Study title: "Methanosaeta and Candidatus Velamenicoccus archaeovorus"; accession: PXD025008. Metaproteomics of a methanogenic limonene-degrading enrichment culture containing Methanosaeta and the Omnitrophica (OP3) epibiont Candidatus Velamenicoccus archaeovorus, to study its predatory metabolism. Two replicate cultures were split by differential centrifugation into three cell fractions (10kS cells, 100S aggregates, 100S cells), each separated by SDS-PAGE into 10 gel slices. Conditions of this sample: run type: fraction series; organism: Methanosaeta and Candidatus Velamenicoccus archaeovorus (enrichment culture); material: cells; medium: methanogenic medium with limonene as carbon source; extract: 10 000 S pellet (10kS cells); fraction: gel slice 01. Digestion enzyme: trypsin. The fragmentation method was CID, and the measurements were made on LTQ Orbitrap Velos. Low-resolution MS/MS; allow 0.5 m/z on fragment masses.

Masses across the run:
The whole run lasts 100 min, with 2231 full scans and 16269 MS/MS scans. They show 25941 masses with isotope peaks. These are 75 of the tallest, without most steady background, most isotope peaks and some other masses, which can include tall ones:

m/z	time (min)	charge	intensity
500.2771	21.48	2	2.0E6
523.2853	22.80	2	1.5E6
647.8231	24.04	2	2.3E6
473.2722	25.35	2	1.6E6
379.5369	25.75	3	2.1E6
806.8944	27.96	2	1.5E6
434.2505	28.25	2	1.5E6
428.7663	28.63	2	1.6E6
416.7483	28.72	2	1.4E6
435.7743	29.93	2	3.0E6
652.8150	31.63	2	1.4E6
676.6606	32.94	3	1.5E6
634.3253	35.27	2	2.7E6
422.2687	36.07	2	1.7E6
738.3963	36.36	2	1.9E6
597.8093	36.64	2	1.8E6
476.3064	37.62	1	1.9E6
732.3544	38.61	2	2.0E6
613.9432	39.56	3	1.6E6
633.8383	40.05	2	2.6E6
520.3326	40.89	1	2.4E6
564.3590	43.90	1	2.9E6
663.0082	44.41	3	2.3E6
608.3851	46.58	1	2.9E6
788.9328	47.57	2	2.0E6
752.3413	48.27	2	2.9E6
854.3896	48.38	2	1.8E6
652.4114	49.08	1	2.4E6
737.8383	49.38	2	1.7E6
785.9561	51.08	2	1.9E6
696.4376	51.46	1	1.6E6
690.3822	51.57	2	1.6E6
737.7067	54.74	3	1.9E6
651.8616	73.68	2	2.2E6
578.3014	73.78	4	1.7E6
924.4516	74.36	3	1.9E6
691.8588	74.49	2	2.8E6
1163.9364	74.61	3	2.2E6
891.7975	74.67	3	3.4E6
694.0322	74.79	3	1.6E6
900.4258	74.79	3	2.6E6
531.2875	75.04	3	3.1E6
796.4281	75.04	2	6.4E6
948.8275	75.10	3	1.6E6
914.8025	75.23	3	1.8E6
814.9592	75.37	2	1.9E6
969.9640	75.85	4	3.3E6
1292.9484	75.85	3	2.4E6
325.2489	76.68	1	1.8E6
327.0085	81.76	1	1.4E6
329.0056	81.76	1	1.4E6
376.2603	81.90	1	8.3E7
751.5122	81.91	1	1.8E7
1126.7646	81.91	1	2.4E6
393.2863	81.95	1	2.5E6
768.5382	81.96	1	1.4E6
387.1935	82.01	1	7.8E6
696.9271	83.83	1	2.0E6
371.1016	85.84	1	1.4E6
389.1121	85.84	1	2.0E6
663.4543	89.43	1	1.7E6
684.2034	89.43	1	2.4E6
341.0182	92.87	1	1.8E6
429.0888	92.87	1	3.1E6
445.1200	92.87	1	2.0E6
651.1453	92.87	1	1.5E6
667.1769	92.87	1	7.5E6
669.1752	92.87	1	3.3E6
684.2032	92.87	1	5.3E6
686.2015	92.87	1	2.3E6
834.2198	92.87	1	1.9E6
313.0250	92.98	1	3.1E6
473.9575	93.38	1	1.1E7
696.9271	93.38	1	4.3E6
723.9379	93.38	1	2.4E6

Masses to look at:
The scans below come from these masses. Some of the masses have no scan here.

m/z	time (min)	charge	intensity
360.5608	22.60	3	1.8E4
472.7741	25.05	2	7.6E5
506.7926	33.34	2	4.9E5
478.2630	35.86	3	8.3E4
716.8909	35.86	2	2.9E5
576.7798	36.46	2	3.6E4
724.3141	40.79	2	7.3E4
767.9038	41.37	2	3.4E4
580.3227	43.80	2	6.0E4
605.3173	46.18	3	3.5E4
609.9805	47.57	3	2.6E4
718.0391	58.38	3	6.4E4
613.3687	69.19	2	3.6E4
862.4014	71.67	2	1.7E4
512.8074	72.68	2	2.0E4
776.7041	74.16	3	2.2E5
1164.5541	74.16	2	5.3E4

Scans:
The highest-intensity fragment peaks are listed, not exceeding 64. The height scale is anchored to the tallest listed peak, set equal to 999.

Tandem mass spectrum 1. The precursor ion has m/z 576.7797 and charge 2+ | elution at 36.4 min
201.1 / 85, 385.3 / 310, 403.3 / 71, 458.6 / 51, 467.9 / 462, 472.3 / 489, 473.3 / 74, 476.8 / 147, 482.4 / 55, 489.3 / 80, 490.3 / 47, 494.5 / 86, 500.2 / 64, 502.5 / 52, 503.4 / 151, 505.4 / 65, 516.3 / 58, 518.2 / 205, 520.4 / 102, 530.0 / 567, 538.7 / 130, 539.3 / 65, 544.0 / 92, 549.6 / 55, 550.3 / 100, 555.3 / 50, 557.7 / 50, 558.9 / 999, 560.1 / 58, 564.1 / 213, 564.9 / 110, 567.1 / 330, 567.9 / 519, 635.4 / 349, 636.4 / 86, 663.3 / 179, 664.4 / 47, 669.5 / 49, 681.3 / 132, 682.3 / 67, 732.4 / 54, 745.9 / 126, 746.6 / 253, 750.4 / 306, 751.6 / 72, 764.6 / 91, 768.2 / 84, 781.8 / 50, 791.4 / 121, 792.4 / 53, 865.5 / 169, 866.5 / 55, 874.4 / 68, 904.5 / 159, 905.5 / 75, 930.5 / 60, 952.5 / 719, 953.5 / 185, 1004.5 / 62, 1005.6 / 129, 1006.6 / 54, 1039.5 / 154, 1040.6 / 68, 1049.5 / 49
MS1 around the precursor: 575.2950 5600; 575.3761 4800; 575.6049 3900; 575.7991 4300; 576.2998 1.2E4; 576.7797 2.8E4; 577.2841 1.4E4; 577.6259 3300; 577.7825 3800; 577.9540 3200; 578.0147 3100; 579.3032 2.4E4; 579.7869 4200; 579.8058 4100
Peptide: LSSDDYSPLR, 0.99
Ions assigned:
y(8)+ 952.5
prec-H2O++ 567.9
y(4)+ 472.3
y(8)-H2O++ 467.9
y(5)+ 635.4
y(3)+ 385.3
y(6)+ 750.4
b(5)+ 518.2
y(8)+ isotope 953.5
b(6)-H2O+ 663.3
y(7)+ 865.5
y(9)+ 1039.5
y(8)++ 476.8
b(6)+ 681.3
y(9)++ 520.4
y(5)+ isotope 636.4
b(2)+ 201.1
b(7)+ 768.2
y(4)+ isotope 473.3
y(6)+ isotope 751.6
b(4)+ 403.3
y(9)+ isotope 1040.6
b(6)+ isotope 682.3
b(5)-H2O+ 500.2
y(7)+ isotope 866.5
y(6)-H2O+ 732.4
b(6)-H2O+ isotope 664.4

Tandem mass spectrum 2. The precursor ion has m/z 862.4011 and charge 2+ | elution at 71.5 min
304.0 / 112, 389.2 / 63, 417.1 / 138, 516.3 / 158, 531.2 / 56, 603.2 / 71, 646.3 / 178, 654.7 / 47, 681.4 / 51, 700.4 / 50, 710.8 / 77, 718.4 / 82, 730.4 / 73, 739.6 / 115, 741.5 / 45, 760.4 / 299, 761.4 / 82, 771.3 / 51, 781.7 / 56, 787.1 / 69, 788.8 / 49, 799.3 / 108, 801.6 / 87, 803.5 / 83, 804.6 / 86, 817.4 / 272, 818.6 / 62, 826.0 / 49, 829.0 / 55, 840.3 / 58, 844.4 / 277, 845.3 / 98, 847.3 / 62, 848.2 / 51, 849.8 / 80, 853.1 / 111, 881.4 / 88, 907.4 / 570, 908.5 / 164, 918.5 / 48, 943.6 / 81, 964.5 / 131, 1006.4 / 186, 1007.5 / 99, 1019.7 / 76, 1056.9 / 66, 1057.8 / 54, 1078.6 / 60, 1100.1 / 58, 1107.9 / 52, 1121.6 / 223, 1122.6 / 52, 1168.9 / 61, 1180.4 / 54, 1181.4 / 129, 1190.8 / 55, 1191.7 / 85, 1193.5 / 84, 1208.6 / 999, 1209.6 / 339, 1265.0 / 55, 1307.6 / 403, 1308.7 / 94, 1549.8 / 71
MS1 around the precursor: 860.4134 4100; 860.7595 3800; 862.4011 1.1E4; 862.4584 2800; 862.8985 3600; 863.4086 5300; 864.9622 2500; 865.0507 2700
Peptide: DMGLVSDVFNDENLR, 0.99
Ions assigned:
y(10)+ 1208.6
y(7)+ 907.4
y(11)+ 1307.6
y(10)+ isotope 1209.6
y(6)+ 760.4
b(8)+ 817.4
y(9)+ 1121.6
y(8)+ 1006.4
y(5)+ 646.3
y(7)+ isotope 908.5
b(5)+ 516.3
b(4)+ 417.1
b(9)+ 964.5
y(13)++ 739.6
b(3)+ 304.0
b(8)-H2O+ 799.3
y(8)+ isotope 1007.5
y(11)+ isotope 1308.7
y(10)-NH3+ 1191.7
b(11)+ 1193.5
b(7)+ 718.4
y(6)+ isotope 761.4
y(12)++ 710.8
b(6)+ 603.2
b(14)+ 1549.8
a(4)+ 389.2
b(8)+ isotope 818.6
b(10)+ 1078.6
y(4)+ 531.2
y(9)+ isotope 1122.6
b(7)-H2O+ 700.4

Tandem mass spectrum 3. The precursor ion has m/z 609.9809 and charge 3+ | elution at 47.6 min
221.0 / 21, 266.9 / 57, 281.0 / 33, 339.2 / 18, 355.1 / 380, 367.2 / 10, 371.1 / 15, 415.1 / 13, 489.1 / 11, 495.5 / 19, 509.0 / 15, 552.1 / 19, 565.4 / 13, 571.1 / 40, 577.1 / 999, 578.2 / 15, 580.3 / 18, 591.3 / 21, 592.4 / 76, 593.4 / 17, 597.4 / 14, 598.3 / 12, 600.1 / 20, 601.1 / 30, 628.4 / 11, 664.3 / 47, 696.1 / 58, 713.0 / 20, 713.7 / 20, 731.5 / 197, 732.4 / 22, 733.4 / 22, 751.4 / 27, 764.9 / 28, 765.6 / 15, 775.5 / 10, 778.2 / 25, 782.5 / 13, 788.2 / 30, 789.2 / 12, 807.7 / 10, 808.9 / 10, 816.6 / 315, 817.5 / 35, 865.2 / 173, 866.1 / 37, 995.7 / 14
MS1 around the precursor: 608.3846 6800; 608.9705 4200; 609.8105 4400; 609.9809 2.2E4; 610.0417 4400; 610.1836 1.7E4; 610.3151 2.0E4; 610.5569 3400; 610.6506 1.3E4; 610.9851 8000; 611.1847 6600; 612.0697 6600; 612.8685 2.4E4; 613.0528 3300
Peptide: VPGIAYYRDEVVMTSK, 0.98
Ions assigned:
y(15)+++ 577.1
y(14)++ 816.6
y(12)++ 731.5
y(15)++ 865.2
y(11)++ 696.1
y(6)+ 664.3
y(13)++ 788.2

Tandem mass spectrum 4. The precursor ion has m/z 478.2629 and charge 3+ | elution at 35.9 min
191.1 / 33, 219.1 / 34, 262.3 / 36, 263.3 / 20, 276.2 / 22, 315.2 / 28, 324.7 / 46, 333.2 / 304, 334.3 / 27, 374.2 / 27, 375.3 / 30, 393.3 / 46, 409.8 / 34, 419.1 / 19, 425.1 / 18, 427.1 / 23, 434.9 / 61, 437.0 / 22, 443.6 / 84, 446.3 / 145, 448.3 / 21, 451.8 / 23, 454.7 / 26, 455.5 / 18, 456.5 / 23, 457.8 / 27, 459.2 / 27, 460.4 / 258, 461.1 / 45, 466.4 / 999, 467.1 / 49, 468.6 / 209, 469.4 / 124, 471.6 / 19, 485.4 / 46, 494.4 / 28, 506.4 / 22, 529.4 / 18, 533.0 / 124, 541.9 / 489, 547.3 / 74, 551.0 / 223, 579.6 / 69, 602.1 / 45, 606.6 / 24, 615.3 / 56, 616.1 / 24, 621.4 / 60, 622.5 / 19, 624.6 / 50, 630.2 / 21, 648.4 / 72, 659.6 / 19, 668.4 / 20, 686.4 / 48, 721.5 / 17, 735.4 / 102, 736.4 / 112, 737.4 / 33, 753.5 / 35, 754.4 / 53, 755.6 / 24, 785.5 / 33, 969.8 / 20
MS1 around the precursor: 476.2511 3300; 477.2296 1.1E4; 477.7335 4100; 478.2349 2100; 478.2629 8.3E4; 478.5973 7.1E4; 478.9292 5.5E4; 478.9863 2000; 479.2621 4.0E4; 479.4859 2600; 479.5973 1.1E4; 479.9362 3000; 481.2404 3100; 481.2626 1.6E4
Peptide: GQTQSLAVTTLGTR, 0.99
Ions assigned:
y(9)++ 466.4
b(11)-H2O++ 541.9
y(3)+ 333.2
b(11)++ 551.0
y(4)+ 446.3
b(9)++ 443.6
y(5)+ 547.3
y(6)+ 648.4
y(12)++ 624.6
b(7)+ 686.4
b(8)++ 393.3
y(6)++ 324.7
y(8)++ 409.8
b(8)+ 785.5
y(3)-H2O+ 315.2
b(10)++ 494.4
y(2)+ 276.2

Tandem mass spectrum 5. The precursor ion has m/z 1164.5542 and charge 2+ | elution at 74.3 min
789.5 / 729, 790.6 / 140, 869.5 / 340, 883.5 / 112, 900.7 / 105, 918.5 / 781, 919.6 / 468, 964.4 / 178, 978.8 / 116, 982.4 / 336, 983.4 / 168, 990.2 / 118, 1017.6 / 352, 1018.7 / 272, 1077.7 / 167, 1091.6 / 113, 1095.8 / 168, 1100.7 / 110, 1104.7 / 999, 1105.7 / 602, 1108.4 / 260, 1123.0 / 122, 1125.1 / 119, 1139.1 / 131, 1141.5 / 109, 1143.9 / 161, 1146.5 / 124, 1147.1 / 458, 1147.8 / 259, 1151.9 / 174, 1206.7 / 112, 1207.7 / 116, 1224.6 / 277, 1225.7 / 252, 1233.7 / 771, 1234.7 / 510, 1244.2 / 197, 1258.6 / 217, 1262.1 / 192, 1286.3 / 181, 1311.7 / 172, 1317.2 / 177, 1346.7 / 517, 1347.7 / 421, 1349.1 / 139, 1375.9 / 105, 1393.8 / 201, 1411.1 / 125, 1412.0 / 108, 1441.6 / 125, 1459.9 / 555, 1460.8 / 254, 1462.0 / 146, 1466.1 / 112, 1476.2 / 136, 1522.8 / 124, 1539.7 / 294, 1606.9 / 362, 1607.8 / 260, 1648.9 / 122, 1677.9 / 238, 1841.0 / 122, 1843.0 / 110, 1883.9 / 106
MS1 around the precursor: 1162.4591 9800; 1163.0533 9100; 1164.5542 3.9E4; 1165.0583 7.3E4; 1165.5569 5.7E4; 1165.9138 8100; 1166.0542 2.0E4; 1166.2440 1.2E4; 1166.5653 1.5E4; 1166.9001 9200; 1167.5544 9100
Peptide: IDDGSYAFLLESVESQENVGR, 0.99
Ions assigned:
y(10)+ 1104.7
y(8)+ 918.5
y(11)+ 1233.7
y(7)+ 789.5
y(10)+ isotope 1105.7
y(13)+ 1459.9
y(12)+ 1346.7
y(11)+ isotope 1234.7
y(8)+ isotope 919.6
y(12)+ isotope 1347.7
y(14)+ 1606.9
y(9)+ 1017.6
b(8)+ 869.5
b(9)+ 982.4
b(14)+ 1539.7
b(11)+ 1224.6
y(9)+ isotope 1018.7
y(14)+ isotope 1607.8
y(13)+ isotope 1460.8
b(11)+ isotope 1225.7
y(15)+ 1677.9
b(12)+ 1311.7
b(9)+ isotope 983.4
b(10)-H2O+ 1077.7
y(7)+ isotope 790.6
y(16)+ 1841.0
b(11)-H2O+ 1206.7
b(17)+ 1883.9

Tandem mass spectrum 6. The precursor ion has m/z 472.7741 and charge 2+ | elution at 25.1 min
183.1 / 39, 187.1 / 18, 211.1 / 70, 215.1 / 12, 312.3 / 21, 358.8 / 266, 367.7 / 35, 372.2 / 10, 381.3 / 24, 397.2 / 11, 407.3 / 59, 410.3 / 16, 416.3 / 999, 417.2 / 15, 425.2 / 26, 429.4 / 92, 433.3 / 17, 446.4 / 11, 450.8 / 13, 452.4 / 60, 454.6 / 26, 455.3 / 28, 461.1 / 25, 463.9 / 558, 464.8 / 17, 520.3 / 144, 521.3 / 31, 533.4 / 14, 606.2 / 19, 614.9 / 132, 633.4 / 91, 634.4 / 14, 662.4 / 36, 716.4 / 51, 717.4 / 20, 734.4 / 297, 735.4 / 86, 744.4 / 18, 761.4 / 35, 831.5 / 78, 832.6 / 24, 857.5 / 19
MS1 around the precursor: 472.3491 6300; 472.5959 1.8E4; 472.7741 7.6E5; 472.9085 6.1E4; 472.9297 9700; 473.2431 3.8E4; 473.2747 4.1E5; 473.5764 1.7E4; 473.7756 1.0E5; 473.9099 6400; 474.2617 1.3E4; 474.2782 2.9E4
Peptide: LPTLSNTAK, 0.99
Ions assigned:
y(8)++ 416.3
prec-H2O++ 463.9
y(7)+ 734.4
y(7)-H2O++ 358.8
y(5)+ 520.3
y(6)+ 633.4
y(7)+ isotope 735.4
y(8)+ 831.5
b(2)+ 211.1
b(4)-H2O+ 407.3
y(7)-H2O+ 716.4
a(2)+ 183.1
y(7)++ 367.7
y(5)+ isotope 521.3
b(4)+ 425.2
y(8)+ isotope 832.6
b(3)+ 312.3
y(6)+ isotope 634.4

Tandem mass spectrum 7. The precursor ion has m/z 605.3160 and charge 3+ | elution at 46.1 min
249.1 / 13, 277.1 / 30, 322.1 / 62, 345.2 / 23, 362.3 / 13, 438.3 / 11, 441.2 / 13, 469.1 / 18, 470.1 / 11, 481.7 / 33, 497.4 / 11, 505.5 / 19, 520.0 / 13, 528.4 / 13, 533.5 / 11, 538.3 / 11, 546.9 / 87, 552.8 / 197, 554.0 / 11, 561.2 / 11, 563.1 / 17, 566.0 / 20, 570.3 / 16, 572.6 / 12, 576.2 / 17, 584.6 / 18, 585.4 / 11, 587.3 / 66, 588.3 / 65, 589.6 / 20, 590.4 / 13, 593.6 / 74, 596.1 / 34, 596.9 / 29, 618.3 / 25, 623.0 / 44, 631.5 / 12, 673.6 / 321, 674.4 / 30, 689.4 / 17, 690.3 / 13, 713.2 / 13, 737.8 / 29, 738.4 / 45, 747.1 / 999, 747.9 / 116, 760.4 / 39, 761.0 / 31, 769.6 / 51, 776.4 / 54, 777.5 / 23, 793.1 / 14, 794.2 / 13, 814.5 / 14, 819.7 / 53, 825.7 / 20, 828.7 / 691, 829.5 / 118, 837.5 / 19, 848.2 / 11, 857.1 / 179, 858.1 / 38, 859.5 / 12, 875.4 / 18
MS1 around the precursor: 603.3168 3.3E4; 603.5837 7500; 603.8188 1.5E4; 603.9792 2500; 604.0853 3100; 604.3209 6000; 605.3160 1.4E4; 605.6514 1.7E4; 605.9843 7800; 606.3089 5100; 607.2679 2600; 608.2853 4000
Peptide: TGYFTNASLIDENKIK, 0.98
Ions assigned:
y(13)++ 747.1
y(14)++ 828.7
y(12)++ 673.6
y(14)+++ 552.8
y(15)++ 857.1
y(14)-H2O+++ 546.9
b(3)+ 322.1
y(11)++ 623.0

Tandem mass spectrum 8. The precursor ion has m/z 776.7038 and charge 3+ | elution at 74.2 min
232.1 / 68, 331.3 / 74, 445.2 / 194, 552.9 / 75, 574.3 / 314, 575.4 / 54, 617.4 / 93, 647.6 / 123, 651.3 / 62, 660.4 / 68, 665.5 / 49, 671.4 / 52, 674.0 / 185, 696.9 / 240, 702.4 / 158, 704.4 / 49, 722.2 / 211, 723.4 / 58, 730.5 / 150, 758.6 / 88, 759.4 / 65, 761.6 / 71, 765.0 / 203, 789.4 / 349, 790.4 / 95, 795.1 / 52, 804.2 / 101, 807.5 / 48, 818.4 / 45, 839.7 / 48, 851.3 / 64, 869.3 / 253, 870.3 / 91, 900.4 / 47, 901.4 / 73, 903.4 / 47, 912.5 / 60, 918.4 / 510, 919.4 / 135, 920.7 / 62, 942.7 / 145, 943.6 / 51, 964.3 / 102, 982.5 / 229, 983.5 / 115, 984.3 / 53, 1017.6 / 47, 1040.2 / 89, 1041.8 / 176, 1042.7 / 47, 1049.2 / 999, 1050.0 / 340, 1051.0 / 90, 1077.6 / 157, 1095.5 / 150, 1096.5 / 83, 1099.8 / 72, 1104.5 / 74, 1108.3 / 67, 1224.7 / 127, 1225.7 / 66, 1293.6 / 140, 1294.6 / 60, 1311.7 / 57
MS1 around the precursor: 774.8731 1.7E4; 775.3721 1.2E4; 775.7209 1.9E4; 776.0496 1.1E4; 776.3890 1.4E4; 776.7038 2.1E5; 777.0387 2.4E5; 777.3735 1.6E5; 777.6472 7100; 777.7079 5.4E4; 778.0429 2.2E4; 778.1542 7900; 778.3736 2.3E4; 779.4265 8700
Same neutral mass as scan 5, at another charge and at about the same time. Recurring here: scan 5's b(8)+, b(9)+, b(11)+, b(12)+, y(7)+, y(8)+, y(9)+ and y(10)+.
Peptide: IDDGSYAFLLESVESQENVGR, 0.99
Ions assigned:
b(19)++ 1049.2
y(8)+ 918.4
y(7)+ 789.4
y(5)+ 574.3
b(8)+ 869.3
b(13)-H2O++ 696.9
b(9)+ 982.5
b(7)+ 722.2
y(4)+ 445.2
y(12)++ 674.0
y(6)+ 702.4
b(20)++ 1077.6
y(13)++ 730.5
b(10)+ 1095.5
b(17)++ 942.7
b(12)-H2O+ 1293.6
y(8)+ isotope 919.4
b(11)+ 1224.7
b(12)-H2O++ 647.6
b(9)+ isotope 983.5
y(17)++ or b(9)-H2O+ 964.3
y(14)++ 804.2
y(7)+ isotope 790.4
y(11)++ 617.4
b(8)+ isotope 870.3
b(19)-H2O++ 1040.2
b(10)+ isotope 1096.5
y(10)++ 552.9
y(3)+ 331.3
y(10)+ 1104.5
y(8)-NH3+ 901.4
y(2)+ 232.1
b(11)+ isotope 1225.7
b(8)-H2O+ 851.3
b(6)+ 651.3
b(12)-H2O+ isotope 1294.6
b(7)+ isotope 723.4
b(12)+ 1311.7
y(5)+ isotope 575.4
y(14)-H2O++ 795.1
y(15)++ 839.7
y(8)-H2O+ 900.4
y(9)+ 1017.6

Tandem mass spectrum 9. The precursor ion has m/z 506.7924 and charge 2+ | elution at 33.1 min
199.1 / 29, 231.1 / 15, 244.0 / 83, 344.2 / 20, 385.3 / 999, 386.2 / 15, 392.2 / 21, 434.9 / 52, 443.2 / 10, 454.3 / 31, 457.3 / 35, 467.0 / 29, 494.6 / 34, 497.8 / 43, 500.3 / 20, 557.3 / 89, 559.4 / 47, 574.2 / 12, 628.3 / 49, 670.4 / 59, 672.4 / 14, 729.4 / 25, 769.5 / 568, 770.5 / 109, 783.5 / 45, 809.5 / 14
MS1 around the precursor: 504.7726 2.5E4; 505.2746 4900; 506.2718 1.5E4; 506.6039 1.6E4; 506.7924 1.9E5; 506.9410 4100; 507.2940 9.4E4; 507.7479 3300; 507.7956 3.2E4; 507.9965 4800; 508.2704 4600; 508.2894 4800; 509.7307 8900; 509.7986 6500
Peptide: SGVPLGGLGAGK, 0.90
Ions assigned:
y(9)++ 385.3
y(9)+ 769.5
y(9)+ isotope 770.5
b(3)+ 244.0
y(10)++ 434.9
y(7)+ 559.4
prec-H2O++ 497.8
b(5)+ 454.3
b(10)+ 809.5

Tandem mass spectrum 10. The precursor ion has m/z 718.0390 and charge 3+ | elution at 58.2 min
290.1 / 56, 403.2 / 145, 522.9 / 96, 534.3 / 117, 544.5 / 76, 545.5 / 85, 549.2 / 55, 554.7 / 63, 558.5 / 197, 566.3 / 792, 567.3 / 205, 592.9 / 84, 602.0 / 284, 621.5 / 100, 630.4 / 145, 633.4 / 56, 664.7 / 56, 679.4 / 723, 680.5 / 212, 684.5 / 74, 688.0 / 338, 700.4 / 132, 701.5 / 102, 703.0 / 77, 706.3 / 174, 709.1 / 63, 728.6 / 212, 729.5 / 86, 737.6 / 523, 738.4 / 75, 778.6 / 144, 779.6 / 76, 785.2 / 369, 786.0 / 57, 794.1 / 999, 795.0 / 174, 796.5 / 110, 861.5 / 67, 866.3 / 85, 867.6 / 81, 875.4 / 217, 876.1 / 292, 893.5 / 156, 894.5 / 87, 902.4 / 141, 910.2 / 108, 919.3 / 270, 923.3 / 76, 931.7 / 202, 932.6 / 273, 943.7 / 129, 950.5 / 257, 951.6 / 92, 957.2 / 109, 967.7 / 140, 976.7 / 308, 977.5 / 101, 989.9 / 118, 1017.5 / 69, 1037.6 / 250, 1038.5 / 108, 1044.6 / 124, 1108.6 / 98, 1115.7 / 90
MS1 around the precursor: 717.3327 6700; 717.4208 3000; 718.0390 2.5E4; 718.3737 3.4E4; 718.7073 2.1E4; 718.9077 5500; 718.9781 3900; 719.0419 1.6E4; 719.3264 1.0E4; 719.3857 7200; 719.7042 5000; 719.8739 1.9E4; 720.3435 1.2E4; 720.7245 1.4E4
Peptide: SLDPNHPVAIASGDVLYLDR, 0.99
Ions assigned:
b(16)++ 794.1
y(4)+ 566.3
y(5)+ 679.4
b(15)++ 737.6
b(16)-H2O++ 785.2
b(14)++ 688.0
y(18)++ 976.7
b(12)++ 602.0
y(17)++ 919.3
y(8)+ 950.5
y(9)+ 1037.6
y(5)+ isotope 680.5
b(15)-H2O++ 728.6
y(4)+ isotope 567.3
b(11)++ 558.5
y(7)+ 893.5
b(13)++ 630.4
y(3)+ 403.2
y(6)+ 778.6
y(18)-H2O++ 967.7
b(10)+ 1044.6
b(19)++ 989.9
y(9)+ isotope 1038.5
b(13)-H2O++ 621.5
y(10)+ 1108.6
b(10)++ 522.9
y(8)+ isotope 951.6
b(11)+ 1115.7
y(7)+ isotope 894.5
b(12)-H2O++ 592.9
y(6)+ isotope 779.6
y(16)-H2O++ 861.5
y(2)+ 290.1

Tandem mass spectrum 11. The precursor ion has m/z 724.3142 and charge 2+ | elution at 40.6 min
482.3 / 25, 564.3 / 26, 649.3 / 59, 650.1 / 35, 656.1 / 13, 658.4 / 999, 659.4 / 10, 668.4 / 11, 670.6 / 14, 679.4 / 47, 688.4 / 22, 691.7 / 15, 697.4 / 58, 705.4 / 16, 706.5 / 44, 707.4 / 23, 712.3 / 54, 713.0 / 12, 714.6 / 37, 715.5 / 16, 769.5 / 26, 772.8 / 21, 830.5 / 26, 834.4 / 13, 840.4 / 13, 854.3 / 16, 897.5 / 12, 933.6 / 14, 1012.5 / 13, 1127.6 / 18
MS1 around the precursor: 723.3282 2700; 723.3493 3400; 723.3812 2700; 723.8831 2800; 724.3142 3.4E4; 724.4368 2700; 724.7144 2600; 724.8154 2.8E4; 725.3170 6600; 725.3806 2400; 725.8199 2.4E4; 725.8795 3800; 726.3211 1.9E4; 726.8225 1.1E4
Peptide: none found

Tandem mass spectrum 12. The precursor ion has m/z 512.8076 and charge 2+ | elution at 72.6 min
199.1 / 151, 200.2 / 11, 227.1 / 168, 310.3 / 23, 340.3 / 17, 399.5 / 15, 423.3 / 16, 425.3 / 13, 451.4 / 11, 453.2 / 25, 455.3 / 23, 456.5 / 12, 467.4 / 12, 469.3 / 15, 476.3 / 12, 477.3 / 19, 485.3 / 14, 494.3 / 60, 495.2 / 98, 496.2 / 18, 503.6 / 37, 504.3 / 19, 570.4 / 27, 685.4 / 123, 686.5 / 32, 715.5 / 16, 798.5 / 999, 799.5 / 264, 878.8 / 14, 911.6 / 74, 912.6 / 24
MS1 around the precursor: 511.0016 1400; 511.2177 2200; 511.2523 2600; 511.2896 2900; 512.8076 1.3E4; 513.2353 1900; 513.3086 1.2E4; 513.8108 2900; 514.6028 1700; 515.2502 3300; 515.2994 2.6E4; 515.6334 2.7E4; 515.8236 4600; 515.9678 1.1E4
Peptide: ILLDFLYK, 0.99
Ions assigned:
y(6)+ 798.5
y(6)+ isotope 799.5
b(2)+ 227.1
a(2)+ 199.1
y(5)+ 685.4
y(7)+ 911.6
y(5)+ isotope 686.5
y(4)+ 570.4
y(7)+ isotope 912.6
y(2)+ 310.3
b(4)+ 455.3
y(3)+ 423.3
b(6)+ 715.5

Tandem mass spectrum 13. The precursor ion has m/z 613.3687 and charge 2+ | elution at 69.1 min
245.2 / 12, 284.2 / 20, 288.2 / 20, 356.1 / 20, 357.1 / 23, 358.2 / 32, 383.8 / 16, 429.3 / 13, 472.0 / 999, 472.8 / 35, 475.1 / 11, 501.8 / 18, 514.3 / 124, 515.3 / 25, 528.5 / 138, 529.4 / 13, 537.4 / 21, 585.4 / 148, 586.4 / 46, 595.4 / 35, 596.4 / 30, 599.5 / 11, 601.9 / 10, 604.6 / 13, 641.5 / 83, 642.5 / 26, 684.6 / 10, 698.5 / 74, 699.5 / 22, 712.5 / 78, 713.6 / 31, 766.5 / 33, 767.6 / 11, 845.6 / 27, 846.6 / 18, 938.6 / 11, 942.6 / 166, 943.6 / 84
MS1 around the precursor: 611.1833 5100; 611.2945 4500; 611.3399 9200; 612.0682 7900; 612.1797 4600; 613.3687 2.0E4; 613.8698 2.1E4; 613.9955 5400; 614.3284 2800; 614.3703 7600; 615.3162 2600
Peptide: LGLPFIAPELR, 0.99
Ions assigned:
y(8)++ 472.0
y(8)+ 942.6
y(5)+ 585.4
y(9)++ or b(5)+ 528.5
y(4)+ 514.3
y(8)+ isotope 943.6
b(6)+ 641.5
b(7)+ 712.5
y(6)+ 698.5
y(5)+ isotope 586.4
b(7)+ isotope 713.6
y(7)+ 845.6
b(6)+ isotope 642.5
y(4)+ isotope 515.3
y(6)+ isotope 699.5
b(3)+ 284.2
y(2)+ 288.2
y(7)+ isotope 846.6
b(9)+ 938.6

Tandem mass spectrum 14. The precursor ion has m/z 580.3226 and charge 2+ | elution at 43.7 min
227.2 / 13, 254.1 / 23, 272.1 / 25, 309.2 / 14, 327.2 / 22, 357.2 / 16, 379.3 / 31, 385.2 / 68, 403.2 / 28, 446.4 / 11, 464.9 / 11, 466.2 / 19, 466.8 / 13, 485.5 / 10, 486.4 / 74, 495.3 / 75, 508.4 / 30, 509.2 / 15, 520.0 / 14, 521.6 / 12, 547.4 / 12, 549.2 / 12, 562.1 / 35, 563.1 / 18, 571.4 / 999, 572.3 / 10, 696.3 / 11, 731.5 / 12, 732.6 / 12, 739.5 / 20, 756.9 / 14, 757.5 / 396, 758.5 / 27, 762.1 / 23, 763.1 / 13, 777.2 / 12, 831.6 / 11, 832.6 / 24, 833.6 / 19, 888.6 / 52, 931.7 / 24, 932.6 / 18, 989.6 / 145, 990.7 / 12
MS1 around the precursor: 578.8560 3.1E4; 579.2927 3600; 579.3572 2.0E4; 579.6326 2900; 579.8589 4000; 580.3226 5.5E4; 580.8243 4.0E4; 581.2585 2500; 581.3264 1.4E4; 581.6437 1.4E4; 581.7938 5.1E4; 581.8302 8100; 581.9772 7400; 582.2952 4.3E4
Peptide: VATMPTILGEK, 0.90
Ions assigned:
prec-H2O++ 571.4
y(7)+ 757.5
y(9)+ 989.6
y(9)++ 495.3
y(9)-H2O++ 486.4
b(4)-H2O+ 385.2
y(8)+ 888.6
y(7)++ 379.3
b(4)+ 403.2
y(7)+ isotope 758.5
b(3)+ 272.1
b(3)-H2O+ 254.1
y(7)-H2O+ 739.5
y(9)+ isotope 990.7

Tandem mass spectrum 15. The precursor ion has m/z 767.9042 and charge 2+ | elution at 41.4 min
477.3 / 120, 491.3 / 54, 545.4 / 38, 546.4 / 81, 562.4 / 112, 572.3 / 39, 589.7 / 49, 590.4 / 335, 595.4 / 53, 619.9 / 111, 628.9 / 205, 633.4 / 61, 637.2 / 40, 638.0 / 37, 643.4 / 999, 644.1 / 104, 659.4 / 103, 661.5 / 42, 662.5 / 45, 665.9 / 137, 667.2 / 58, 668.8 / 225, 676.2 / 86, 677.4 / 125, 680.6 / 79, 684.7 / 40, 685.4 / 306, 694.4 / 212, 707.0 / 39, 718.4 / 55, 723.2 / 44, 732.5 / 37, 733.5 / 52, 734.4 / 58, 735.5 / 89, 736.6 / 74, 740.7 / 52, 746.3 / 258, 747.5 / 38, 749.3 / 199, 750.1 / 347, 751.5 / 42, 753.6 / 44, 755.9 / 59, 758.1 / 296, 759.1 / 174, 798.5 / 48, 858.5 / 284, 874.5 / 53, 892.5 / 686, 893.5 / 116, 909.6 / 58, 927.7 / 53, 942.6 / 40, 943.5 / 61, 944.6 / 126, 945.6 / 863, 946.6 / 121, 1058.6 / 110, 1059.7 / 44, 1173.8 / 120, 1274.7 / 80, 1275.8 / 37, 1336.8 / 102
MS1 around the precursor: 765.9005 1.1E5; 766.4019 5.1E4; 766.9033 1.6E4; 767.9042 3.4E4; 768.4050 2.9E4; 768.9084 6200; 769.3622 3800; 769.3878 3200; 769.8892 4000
Peptide: VVYDISSKPPSTIE, 0.99
Ions assigned:
y(6)+ 643.4
y(9)+ 945.6
b(8)+ 892.5
b(5)+ 590.4
b(13)-H2O++ 685.4
y(8)+ 858.5
y(12)++ 668.8
b(13)++ 694.4
b(6)+ 677.4
y(9)+ isotope 946.6
b(4)+ 477.3
y(11)+ or b(11)+ 1173.8
b(8)+ isotope 893.5
a(5)+ 562.4
y(10)+ 1058.6
b(6)-H2O+ 659.4
y(12)+ 1336.8
y(5)+ 546.4
b(12)+ 1274.7
y(13)++ 718.4
b(8)-H2O+ 874.5
y(10)+ isotope 1059.7
b(5)-H2O+ 572.3
b(12)+ isotope 1275.8

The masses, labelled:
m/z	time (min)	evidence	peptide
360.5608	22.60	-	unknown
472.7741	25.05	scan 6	LPTLSNTAK
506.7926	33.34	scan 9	SGVPLGGLGAGK
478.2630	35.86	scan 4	GQTQSLAVTTLGTR
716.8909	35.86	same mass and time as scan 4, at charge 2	GQTQSLAVTTLGTR
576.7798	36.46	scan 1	LSSDDYSPLR
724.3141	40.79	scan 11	unknown
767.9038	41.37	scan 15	VVYDISSKPPSTIE
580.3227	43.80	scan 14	VATMPTILGEK
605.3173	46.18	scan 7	TGYFTNASLIDENKIK
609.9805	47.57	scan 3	VPGIAYYRDEVVMTSK
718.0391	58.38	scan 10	SLDPNHPVAIASGDVLYLDR
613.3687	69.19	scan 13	LGLPFIAPELR
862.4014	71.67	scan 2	DMGLVSDVFNDENLR
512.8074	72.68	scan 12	ILLDFLYK
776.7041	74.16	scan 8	IDDGSYAFLLESVESQENVGR
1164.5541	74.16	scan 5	IDDGSYAFLLESVESQENVGR